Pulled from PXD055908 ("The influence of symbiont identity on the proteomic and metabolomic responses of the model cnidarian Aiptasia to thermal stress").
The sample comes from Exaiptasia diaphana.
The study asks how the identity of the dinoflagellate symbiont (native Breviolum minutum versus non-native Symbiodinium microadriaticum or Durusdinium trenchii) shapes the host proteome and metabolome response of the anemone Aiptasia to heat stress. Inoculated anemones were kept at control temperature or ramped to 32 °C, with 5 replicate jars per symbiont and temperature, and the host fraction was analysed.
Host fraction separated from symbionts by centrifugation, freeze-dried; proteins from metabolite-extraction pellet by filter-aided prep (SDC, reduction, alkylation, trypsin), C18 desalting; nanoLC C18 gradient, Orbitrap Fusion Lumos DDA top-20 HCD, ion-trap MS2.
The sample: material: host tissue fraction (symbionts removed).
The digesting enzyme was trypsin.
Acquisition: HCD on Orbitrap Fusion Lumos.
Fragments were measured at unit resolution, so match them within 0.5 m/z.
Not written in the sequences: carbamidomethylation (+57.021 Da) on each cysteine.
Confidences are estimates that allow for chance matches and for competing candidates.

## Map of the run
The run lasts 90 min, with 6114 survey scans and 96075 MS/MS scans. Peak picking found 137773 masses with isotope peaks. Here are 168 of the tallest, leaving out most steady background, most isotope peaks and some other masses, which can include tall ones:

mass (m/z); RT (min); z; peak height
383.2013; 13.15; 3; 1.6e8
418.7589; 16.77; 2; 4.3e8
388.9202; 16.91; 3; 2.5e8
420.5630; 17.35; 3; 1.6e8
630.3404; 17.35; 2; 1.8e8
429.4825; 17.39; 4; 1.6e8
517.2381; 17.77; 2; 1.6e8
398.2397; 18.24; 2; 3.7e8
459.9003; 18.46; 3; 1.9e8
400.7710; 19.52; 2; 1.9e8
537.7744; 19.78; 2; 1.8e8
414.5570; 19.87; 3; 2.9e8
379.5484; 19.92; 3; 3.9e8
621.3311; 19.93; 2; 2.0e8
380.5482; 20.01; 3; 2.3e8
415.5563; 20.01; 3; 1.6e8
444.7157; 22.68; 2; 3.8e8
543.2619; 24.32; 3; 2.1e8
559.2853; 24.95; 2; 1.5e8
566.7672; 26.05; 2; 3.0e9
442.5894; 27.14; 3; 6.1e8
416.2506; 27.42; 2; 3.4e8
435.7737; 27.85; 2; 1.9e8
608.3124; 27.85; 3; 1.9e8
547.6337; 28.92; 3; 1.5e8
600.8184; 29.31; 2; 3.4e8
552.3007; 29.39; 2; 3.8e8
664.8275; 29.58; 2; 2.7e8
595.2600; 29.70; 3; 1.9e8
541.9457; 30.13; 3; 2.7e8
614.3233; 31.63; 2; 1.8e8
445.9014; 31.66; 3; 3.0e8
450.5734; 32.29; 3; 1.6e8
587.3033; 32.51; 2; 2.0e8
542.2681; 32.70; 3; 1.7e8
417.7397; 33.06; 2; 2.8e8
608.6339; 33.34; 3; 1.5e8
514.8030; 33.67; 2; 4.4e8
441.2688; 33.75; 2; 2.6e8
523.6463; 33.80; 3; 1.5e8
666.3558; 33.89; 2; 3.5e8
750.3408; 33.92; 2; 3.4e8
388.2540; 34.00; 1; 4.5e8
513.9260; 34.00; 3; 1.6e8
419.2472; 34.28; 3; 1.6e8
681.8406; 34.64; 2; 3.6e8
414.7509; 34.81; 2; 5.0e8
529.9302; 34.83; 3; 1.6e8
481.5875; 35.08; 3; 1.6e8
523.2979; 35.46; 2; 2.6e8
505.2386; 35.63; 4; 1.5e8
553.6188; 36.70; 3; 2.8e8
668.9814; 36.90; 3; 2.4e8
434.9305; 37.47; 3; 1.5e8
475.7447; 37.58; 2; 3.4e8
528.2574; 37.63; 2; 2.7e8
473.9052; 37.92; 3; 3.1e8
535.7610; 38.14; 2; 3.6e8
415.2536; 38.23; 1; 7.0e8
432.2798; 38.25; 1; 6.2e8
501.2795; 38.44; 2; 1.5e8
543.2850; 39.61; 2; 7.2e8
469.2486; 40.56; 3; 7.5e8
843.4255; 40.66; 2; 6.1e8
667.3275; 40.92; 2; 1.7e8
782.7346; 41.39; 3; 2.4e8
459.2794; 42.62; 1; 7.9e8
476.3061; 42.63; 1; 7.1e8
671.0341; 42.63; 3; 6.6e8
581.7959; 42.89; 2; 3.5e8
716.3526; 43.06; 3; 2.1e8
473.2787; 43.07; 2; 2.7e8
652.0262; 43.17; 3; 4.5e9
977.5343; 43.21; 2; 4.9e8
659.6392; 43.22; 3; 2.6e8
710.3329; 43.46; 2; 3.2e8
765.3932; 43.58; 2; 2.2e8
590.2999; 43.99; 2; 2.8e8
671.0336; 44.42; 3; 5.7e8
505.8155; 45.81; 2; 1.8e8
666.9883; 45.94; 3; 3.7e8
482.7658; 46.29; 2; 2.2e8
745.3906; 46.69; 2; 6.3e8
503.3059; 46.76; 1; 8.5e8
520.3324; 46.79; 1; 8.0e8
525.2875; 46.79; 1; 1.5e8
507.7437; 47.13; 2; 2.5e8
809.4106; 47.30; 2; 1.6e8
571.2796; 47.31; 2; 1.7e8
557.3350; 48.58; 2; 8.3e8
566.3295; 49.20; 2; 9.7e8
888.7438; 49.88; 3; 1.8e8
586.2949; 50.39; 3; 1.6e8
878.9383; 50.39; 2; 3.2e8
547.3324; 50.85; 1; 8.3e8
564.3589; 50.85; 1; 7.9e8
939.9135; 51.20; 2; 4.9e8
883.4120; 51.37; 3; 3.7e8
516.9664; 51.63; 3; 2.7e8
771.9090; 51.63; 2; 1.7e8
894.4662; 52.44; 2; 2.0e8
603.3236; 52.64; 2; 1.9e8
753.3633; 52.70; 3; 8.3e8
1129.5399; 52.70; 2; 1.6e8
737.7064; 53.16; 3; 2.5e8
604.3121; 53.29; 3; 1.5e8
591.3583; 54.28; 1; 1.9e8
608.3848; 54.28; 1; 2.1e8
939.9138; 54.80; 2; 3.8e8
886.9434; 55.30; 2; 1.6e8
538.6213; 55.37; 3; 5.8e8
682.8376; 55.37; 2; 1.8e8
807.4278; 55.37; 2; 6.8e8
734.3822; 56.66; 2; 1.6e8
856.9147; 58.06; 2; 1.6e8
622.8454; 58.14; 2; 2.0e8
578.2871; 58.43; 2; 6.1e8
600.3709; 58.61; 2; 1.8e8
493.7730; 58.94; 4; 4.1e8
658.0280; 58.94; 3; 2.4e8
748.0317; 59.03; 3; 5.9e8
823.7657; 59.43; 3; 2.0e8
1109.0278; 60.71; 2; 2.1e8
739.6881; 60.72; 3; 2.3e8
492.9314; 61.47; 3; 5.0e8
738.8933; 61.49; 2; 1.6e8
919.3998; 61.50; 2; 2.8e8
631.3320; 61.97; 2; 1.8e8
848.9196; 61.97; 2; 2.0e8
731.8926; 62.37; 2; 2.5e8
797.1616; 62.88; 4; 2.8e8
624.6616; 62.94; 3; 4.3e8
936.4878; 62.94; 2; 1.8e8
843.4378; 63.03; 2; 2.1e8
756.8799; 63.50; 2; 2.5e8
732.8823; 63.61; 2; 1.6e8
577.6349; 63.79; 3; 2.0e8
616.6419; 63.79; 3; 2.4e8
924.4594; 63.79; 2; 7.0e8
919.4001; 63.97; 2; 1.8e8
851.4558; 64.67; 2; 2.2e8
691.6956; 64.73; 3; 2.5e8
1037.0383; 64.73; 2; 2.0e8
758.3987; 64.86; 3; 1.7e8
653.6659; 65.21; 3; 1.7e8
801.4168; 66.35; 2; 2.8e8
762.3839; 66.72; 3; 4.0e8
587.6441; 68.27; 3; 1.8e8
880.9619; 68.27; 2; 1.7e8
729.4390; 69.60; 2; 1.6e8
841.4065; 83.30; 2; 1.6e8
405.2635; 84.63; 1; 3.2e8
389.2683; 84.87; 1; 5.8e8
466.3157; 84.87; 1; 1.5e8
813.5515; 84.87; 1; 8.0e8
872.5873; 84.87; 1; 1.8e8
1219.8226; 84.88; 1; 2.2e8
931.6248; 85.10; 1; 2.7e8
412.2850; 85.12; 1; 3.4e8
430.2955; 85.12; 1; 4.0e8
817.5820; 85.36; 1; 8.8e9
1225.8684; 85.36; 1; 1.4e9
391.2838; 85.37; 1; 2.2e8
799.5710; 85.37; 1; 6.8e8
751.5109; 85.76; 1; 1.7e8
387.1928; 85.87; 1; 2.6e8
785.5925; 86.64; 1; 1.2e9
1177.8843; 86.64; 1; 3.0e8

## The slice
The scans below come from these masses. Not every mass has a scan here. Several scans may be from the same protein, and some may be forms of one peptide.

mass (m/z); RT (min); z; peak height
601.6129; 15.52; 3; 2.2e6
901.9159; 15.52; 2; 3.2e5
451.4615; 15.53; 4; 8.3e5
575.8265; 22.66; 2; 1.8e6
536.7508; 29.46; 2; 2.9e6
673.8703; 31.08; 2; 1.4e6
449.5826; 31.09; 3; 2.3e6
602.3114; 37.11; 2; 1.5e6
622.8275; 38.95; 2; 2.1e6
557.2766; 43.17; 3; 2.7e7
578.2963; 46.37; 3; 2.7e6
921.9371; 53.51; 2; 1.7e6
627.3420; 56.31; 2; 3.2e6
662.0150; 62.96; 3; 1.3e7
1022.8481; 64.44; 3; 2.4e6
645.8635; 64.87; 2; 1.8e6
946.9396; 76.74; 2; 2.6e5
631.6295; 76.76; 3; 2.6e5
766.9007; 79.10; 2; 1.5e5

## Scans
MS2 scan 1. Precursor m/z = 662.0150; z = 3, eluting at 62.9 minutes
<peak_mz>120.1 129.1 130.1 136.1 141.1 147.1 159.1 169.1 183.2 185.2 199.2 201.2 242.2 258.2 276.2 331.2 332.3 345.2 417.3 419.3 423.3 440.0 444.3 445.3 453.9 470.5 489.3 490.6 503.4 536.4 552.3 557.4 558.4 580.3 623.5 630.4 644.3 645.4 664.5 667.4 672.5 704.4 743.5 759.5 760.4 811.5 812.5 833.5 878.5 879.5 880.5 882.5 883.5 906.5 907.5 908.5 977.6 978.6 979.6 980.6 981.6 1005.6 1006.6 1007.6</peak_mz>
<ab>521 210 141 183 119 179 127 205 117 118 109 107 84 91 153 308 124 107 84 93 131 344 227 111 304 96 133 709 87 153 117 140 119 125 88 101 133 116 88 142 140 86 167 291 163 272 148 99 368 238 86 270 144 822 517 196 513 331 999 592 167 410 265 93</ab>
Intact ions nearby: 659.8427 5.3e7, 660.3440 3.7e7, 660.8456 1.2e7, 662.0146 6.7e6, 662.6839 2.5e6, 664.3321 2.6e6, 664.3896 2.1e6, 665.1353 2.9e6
Assigned peaks:
ion	m/z
y1	147.1
y2	276.2
y3	423.3
y4	536.4
y5	664.5
y6	811.5
y7	882.5
y8	979.6
y8²⁺	490.6
b3	419.3
b7	759.5
b8	906.5
b8²⁺	453.9
b9	1005.6
b9²⁺	503.4
y1-H2O	129.1
y2-H2O	258.2
immonium F	120.1
immonium Y	136.1
b7+i	760.4
y6+i	812.5
y7+i	883.5
b8+i	907.5
y8+i	980.6
b9+i	1006.6
Leading candidate: YVRPGEGFVPAFQLFEK
How sure: confident
Source protein: Glutathione peroxidase (A0A913XFZ4)

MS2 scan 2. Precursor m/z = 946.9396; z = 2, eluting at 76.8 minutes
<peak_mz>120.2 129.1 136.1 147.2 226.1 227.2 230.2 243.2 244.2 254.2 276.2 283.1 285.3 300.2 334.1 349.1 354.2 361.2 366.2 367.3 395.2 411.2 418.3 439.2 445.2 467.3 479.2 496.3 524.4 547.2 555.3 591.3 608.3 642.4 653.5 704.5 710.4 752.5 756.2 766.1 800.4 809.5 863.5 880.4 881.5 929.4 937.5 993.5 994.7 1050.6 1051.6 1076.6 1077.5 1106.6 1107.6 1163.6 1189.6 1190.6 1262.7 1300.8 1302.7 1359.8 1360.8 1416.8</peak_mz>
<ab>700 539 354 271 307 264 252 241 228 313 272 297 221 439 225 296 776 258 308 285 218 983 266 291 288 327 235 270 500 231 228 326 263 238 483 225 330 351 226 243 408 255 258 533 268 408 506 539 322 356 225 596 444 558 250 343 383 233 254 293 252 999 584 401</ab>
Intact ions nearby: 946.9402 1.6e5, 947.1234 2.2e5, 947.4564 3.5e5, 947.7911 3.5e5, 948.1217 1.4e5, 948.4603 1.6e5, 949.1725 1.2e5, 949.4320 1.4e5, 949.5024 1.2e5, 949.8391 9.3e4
Assigned peaks:
ion	m/z
y1	147.2
y3	395.2
y4	555.3
y5	642.4
y7	800.4
y8	929.4
y9	1076.6
y10	1189.6
y11	1302.7
b3	334.1
b5	591.3
b6	704.5
y1-H2O	129.1
y2-H2O	230.2
b4-NH3	445.2
immonium F	120.2
y9+i	1077.5
y10+i	1190.6
Leading candidate: ADFQELLFESASCFTK
How sure: confident
Source protein: Uncharacterized protein (A0A913YUF0)

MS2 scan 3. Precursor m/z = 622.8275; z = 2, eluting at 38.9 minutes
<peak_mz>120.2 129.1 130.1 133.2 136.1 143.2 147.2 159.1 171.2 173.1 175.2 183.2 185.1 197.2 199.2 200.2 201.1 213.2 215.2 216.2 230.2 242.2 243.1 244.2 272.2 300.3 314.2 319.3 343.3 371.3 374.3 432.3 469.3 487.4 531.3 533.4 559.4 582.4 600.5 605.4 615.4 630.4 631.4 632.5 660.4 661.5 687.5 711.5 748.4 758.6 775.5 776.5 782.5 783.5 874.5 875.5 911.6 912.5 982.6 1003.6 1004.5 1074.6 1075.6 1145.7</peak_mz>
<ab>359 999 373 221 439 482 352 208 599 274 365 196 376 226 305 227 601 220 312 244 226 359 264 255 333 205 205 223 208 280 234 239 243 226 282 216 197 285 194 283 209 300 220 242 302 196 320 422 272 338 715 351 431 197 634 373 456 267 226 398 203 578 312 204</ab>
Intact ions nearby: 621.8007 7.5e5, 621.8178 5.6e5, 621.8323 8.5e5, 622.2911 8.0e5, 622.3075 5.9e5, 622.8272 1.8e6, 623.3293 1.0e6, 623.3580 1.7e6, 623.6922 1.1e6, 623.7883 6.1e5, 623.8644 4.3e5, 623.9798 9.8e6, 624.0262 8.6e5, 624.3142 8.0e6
Assigned peaks:
ion	m/z
y1	175.2
y3	319.3
y4	432.3
y5	531.3
y6	660.4
y7	775.5
y8	874.5
y9	1003.6
y10	1074.6
y11	1145.7
b2	171.2
b3	242.2
b4	371.3
a2	143.2
a4	343.3
y7+i	776.5
y8+i	875.5
y9+i	1004.5
y10+i	1075.6
Leading candidate: VAAEVDEVLGSR
How sure: confident
Source protein: Cholesterol 24-hydroxylase-like (A0A913YFE5)

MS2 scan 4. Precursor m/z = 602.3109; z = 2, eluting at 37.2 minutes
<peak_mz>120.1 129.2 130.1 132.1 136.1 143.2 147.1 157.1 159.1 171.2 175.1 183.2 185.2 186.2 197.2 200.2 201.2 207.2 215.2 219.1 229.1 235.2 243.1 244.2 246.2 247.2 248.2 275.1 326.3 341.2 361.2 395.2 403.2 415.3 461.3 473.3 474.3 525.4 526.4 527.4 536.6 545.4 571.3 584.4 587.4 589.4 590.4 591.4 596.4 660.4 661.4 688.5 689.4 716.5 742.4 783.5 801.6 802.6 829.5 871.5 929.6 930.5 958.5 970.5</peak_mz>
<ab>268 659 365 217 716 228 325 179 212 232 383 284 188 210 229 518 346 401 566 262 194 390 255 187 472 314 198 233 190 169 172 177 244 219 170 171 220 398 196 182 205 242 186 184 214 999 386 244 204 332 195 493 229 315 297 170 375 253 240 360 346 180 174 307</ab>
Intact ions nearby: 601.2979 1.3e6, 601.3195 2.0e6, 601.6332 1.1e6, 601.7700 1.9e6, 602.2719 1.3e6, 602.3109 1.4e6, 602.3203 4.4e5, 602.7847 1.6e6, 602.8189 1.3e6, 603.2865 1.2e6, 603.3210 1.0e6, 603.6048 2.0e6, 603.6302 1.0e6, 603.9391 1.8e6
Assigned peaks:
ion	m/z
y1	175.1
y2	246.2
y3	361.2
y4	474.3
y5	587.4
y6	688.5
y7	801.6
y8	929.6
y9²⁺	545.4
b2	275.1
b3	403.2
b8	958.5
y1-H2O	157.1
y2-NH3	229.1
y7-H2O	783.5
y6+i	689.4
y8+i	930.5
Leading candidate: NCQLTLIDAR
How sure: confident
Source protein: Ferroptosis suppressor protein 1 (A0A913X675)

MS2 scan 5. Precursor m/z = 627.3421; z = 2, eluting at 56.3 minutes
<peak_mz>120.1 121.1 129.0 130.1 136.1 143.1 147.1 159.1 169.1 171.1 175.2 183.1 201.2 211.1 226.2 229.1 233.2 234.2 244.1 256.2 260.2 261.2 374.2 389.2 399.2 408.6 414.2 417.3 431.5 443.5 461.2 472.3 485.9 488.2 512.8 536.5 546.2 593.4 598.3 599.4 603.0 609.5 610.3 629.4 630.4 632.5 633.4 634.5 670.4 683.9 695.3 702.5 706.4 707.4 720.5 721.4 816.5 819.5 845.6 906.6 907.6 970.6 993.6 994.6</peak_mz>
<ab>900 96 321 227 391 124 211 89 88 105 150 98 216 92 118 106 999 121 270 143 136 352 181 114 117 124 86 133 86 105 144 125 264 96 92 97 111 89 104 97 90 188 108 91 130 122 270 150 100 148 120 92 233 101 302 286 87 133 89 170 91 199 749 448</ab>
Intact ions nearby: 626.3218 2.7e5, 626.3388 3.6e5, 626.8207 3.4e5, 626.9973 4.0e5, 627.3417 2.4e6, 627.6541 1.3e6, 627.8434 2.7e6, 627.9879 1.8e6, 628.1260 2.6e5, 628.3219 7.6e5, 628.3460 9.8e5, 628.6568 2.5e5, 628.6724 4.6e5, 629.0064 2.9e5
Assigned peaks:
ion	m/z
y1	147.1
y2	260.2
y3	389.2
y4	536.5
y5	633.4
y6	720.5
y7	819.5
y8	906.6
y9	993.6
b2	261.2
y1-H2O	129.0
y6-H2O	702.5
b4-H2O	417.3
a2	233.2
y8+i	907.6
Leading candidate: FLSSVSPFEIK
How sure: confident
Source protein: Glutathione peroxidase (A0A913XFZ4)

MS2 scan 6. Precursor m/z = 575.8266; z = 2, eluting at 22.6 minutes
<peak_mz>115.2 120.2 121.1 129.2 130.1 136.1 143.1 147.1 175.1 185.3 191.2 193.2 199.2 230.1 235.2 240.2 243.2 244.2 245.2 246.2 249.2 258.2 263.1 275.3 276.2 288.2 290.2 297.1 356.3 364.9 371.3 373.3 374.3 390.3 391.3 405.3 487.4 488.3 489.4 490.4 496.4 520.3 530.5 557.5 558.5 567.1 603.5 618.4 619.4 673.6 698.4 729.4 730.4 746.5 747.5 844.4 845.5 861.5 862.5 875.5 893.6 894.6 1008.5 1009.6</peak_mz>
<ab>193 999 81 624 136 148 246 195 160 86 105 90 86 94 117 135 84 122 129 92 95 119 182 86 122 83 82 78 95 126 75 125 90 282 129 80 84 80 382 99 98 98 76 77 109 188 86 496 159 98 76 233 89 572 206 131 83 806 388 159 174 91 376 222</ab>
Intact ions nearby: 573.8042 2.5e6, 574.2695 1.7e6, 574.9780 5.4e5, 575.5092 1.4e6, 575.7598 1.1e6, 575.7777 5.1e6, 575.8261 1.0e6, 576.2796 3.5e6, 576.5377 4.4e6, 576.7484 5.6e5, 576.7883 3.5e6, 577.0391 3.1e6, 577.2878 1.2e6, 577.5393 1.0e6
Assigned peaks:
ion	m/z
y1	147.1
y6	673.6
y8	893.6
b2	258.2
y1-H2O	129.2
y8-H2O	875.5
b2-H2O	240.2
b3-H2O	297.1
a2	230.1
p-H2O²⁺	567.1
immonium Y	136.1
y8+i	894.6
Leading candidate: EKGYLNVTVK
How sure: possible
Source protein: Ferroptosis suppressor protein 1 (A0A913X675), if the peptide is right

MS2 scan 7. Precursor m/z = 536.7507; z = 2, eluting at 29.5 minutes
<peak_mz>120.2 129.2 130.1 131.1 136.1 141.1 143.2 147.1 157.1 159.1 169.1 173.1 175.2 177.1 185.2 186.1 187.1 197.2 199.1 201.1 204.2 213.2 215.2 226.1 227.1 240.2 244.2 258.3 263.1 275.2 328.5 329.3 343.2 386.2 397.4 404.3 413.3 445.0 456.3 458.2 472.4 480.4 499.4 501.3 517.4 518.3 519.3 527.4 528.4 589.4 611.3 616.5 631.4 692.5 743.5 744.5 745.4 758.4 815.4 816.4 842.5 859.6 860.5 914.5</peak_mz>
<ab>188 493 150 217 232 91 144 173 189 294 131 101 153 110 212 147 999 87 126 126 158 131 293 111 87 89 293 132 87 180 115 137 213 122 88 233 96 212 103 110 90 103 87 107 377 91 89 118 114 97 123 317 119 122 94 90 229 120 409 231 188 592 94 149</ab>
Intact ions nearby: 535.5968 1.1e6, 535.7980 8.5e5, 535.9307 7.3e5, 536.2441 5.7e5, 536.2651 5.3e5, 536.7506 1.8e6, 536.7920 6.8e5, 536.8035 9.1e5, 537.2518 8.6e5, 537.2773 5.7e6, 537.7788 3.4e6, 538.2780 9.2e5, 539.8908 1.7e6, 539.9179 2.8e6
Assigned peaks:
ion	m/z
y1	147.1
y2	204.2
y5	611.3
y6	758.4
y7	815.4
y8	914.5
b2	159.1
b3	258.3
y1-H2O	129.2
y2-NH3	187.1
b2-H2O	141.1
b3-H2O	240.2
a2	131.1
immonium F	120.2
immonium Y	136.1
y7+i	816.4
Leading candidate: SAVGFDYEGK
How sure: confident
Source protein: SH3 domain-containing protein (A0A913WY66)

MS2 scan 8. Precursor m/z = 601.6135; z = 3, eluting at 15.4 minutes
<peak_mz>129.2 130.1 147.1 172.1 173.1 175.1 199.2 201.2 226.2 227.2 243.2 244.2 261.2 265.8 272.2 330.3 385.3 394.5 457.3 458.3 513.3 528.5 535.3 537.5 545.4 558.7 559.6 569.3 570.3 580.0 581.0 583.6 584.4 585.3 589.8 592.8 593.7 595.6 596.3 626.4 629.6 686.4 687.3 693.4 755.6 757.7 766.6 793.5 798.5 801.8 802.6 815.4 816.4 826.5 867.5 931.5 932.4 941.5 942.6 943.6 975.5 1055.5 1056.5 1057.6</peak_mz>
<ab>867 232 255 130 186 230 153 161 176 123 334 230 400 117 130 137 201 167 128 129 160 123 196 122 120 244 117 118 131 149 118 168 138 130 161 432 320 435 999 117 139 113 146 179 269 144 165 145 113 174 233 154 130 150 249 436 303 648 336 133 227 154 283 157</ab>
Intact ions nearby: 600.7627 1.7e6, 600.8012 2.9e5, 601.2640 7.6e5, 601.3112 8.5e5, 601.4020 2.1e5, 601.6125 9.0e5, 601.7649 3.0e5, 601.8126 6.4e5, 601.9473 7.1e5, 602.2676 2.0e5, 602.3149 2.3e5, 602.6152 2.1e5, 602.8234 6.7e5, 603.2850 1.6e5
Assigned peaks:
ion	m/z
y1	175.1
y5²⁺	330.3
y8²⁺	537.5
y12²⁺	766.6
y13²⁺	801.8
b3	272.2
y3-NH3	385.3
y4-NH3	513.3
a2	173.1
b2 or b4²⁺	201.2
y4²⁺ or b5²⁺	265.8
p-H2O³⁺	595.6
Leading candidate: EAAEEAEREEEQARR
How sure: confident
Source protein: SH3 domain-containing protein (A0A913WY66)

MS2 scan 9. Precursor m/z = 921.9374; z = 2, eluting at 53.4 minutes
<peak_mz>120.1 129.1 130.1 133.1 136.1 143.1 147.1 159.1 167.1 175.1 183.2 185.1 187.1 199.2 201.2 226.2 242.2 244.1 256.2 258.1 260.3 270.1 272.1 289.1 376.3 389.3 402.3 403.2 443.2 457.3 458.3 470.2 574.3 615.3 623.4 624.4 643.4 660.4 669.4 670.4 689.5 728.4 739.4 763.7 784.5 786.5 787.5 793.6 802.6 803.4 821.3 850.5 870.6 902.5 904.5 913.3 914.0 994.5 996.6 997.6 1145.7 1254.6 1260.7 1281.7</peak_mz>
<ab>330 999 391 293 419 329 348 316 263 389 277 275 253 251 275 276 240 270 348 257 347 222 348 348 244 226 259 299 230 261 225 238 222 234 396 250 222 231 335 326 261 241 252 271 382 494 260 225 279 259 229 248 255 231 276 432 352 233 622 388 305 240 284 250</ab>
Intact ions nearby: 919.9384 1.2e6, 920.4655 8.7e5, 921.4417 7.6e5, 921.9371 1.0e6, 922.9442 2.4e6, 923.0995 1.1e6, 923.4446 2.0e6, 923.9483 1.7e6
Assigned peaks:
ion	m/z
y2	260.3
y3	389.3
y5	623.4
y6	786.5
y8	996.6
y11	1281.7
b2	175.1
y1-H2O	129.1
y2-H2O	242.2
b3-H2O	256.2
y1 or a2	147.1
p-H2O²⁺	913.3
immonium F	120.1
immonium Y	136.1
y6+i	787.5
y8+i	997.6
Leading candidate: SSVCQNGNPIYSFELK
How sure: confident
Source protein: Glutathione peroxidase (A0A913XFZ4)

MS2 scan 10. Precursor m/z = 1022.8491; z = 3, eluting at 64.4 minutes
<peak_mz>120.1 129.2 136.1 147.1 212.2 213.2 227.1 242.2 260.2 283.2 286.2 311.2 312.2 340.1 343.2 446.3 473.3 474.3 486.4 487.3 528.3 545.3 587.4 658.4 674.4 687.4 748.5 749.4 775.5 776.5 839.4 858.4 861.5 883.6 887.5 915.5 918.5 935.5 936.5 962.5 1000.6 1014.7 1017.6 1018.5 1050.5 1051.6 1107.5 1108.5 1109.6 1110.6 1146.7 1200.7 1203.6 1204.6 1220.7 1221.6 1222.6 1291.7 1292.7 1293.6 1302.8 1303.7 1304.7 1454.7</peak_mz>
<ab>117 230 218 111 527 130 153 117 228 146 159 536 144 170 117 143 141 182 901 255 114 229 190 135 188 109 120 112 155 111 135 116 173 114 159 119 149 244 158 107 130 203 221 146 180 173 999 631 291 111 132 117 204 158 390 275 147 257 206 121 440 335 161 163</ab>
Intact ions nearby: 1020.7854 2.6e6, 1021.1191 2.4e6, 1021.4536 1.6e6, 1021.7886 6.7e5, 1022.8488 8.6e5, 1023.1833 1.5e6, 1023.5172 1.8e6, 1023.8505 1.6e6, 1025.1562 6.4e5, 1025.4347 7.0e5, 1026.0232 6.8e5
Assigned peaks:
ion	m/z
y1	147.1
y2	260.2
y4	486.4
y5	587.4
y6	674.4
y7	775.5
y8	935.5
y9	1050.5
y10	1107.5
y11	1220.7
y12	1291.7
y13	1454.7
b2	242.2
b6	748.5
b7	861.5
b8	918.5
b9	1017.6
b10	1146.7
b11	1203.6
b12	1302.8
y1-H2O	129.2
immonium Y	136.1
y4+i	487.3
y8+i	936.5
b9+i	1018.5
y10+i	1108.5
b11+i	1204.6
y11+i	1221.6
y12+i	1292.7
b12+i	1303.7
Leading candidate: LKVDEYLGVEGVPNVYAIGDCTSTPEIK
How sure: confident
Source protein: Ferroptosis suppressor protein 1 (A0A913X675)

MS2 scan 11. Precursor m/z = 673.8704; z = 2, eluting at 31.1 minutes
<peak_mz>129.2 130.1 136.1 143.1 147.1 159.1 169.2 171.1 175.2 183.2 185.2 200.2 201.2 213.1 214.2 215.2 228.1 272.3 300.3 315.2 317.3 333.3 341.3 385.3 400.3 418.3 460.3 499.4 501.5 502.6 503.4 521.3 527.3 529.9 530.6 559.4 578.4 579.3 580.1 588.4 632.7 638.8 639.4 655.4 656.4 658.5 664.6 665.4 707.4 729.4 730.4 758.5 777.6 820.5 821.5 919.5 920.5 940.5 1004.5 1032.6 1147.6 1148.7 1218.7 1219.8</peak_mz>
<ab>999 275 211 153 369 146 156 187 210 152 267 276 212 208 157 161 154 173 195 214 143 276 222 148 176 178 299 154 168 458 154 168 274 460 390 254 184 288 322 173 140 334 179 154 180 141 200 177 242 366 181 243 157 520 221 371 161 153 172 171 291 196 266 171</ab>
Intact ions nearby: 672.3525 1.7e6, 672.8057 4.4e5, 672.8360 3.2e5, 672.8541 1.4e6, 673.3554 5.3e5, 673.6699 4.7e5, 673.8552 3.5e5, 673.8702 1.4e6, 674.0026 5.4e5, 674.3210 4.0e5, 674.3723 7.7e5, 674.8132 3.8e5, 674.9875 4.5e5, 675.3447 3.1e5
Assigned peaks:
ion	m/z
y1	147.1
y3	317.3
y4	418.3
y5	578.4
y6	707.4
y7	820.5
y8	919.5
y8²⁺	460.3
y9	1032.6
y10	1147.6
y11	1218.7
b2	200.2
b3	315.2
b5	527.3
y1-H2O	129.2
y3-NH3	300.3
b2-NH3	183.2
a5	499.4
a4 or y4-H2O	400.3
y7+i	821.5
y8+i	920.5
y10+i	1148.7
y11+i	1219.8
Leading candidate: KADLVIECTGLK
How sure: confident
Source protein: Ferroptosis suppressor protein 1 (A0A913X675)

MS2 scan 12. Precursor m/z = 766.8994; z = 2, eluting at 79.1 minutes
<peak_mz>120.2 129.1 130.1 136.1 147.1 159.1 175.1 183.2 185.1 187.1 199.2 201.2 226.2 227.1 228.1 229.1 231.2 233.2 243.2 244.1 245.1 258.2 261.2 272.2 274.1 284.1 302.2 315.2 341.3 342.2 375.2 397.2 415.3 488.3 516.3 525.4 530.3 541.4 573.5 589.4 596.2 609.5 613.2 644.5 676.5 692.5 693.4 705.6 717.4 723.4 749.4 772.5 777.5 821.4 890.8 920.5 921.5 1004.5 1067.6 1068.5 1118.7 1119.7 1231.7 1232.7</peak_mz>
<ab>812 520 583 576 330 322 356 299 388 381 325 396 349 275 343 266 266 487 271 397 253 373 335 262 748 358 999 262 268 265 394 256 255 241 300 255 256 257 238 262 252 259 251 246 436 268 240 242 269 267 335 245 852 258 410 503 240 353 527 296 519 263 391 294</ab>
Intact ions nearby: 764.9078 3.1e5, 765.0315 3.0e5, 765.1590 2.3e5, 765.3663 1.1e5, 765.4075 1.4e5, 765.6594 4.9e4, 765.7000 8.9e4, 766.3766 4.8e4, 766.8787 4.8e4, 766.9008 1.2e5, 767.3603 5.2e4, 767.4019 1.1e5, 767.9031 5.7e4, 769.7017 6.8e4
Assigned peaks:
ion	m/z
y1	147.1
y3	375.2
y4	488.3
y5	589.4
y6	676.5
y7	777.5
y9	1004.5
y10	1118.7
y11	1231.7
b2	302.2
b3	415.3
y1-H2O	129.1
b2-H2O	284.1
b3-H2O	397.2
a2	274.1
immonium W	159.1
y10+i	1119.7
y11+i	1232.7
Leading candidate: DWLNNITSTILDK
How sure: confident
Source protein: Uncharacterized protein (A0A913XL93)

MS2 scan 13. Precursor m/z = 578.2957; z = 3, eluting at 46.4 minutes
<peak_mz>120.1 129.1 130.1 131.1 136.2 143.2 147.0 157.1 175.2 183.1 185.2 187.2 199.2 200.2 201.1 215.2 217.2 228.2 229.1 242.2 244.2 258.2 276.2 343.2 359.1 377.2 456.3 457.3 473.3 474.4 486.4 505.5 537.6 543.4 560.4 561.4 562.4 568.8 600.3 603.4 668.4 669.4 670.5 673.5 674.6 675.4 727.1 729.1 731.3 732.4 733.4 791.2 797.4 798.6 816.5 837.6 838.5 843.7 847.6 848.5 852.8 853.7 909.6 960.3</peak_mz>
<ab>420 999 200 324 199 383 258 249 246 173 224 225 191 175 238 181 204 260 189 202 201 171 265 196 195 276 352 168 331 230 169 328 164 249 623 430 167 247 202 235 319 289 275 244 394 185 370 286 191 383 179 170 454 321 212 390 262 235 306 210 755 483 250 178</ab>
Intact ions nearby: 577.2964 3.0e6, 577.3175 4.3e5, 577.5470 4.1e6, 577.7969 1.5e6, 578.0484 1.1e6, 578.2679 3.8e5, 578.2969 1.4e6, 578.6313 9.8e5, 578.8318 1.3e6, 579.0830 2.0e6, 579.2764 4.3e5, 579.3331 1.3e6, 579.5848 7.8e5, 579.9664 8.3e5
Assigned peaks:
ion	m/z
y1	147.0
y2	276.2
y4	474.4
y5	603.4
y7	837.6
b3	343.2
b4	456.3
b6	668.4
b7	797.4
y2-H2O	258.2
a1 or y1-H2O	129.1
immonium F	120.1
y7+i	838.5
Leading candidate: RGEIPDEVSFEVVEK
How sure: confident
Source protein: Uncharacterized protein (A0A913XUQ6)

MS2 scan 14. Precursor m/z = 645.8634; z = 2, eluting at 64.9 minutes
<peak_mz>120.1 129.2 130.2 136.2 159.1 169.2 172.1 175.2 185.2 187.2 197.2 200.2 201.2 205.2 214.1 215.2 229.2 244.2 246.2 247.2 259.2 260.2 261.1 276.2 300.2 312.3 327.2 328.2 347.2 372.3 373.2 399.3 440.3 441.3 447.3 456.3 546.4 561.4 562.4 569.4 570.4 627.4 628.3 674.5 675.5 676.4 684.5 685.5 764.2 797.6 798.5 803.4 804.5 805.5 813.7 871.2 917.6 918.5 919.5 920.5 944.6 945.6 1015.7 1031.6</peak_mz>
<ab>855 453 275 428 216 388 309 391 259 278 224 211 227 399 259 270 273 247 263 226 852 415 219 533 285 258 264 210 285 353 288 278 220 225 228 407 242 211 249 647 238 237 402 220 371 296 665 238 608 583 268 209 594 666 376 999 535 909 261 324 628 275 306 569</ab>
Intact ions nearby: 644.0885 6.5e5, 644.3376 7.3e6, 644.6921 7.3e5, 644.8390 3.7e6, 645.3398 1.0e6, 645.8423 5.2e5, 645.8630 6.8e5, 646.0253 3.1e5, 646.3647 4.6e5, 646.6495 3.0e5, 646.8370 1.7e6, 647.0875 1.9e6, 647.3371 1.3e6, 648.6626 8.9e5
Assigned peaks:
ion	m/z
y1	175.2
y2	246.2
y4	456.3
y5	569.4
y6	684.5
y7	797.6
y7²⁺	399.3
y8	944.6
y9	1015.7
b2	205.2
b3	276.2
b4	347.2
y2-NH3	229.2
b2-H2O	187.2
y5+i	570.4
y6+i	685.5
y7+i	798.5
y8+i	945.6
Leading candidate: FGAAFIDIPLAR
How sure: confident
Source protein: Uncharacterized protein (A0A913YUF0)

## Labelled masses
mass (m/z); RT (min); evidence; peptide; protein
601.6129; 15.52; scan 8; EAAEEAEREEEQARR; SH3 domain-containing protein (A0A913WY66)
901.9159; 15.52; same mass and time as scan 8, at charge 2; EAAEEAEREEEQARR; SH3 domain-containing protein (A0A913WY66)
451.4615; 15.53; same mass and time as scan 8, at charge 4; EAAEEAEREEEQARR; SH3 domain-containing protein (A0A913WY66)
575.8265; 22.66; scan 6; EKGYLNVTVK (only a guess); Ferroptosis suppressor protein 1 (A0A913X675), if the peptide is right
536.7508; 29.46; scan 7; SAVGFDYEGK; SH3 domain-containing protein (A0A913WY66)
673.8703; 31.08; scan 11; KADLVIECTGLK; Ferroptosis suppressor protein 1 (A0A913X675)
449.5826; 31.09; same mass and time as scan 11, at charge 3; KADLVIECTGLK; Ferroptosis suppressor protein 1 (A0A913X675)
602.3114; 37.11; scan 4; NCQLTLIDAR; Ferroptosis suppressor protein 1 (A0A913X675)
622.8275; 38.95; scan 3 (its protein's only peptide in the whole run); VAAEVDEVLGSR; Cholesterol 24-hydroxylase-like (A0A913YFE5) (rests on one peptide)
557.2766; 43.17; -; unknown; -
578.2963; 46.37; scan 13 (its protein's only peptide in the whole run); RGEIPDEVSFEVVEK; Uncharacterized protein (A0A913XUQ6) (rests on one peptide)
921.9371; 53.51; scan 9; SSVCQNGNPIYSFELK; Glutathione peroxidase (A0A913XFZ4)
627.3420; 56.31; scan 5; FLSSVSPFEIK; Glutathione peroxidase (A0A913XFZ4)
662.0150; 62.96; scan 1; YVRPGEGFVPAFQLFEK; Glutathione peroxidase (A0A913XFZ4)
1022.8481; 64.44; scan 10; LKVDEYLGVEGVPNVYAIGDCTSTPEIK; Ferroptosis suppressor protein 1 (A0A913X675)
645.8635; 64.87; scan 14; FGAAFIDIPLAR; Uncharacterized protein (A0A913YUF0)
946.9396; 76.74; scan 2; ADFQELLFESASCFTK; Uncharacterized protein (A0A913YUF0)
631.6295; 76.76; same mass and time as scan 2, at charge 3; ADFQELLFESASCFTK; Uncharacterized protein (A0A913YUF0)
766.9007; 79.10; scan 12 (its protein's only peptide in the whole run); DWLNNITSTILDK; Uncharacterized protein (A0A913XL93) (rests on one peptide)

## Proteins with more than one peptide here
- Scans 1, 5 and 9: 3 peptides of Glutathione peroxidase (A0A913XFZ4). These scans cover residues 23-38, 118-134 and 196-206 of its 232 residues.
- Scans 2 and 14: 2 peptides of Uncharacterized protein (A0A913YUF0). These scans cover residues 490-505 and 732-743 of its 1737 residues.
- Scans 4, 10 and 11: 3 peptides of Ferroptosis suppressor protein 1 (A0A913X675). These scans cover residues 72-81, 272-283 and 303-330 of its 412 residues. Scan 6 may belong here too.
- Scans 7 and 8: 2 peptides of SH3 domain-containing protein (A0A913WY66). These scans cover residues 171-180 and 459-473 of its 585 residues.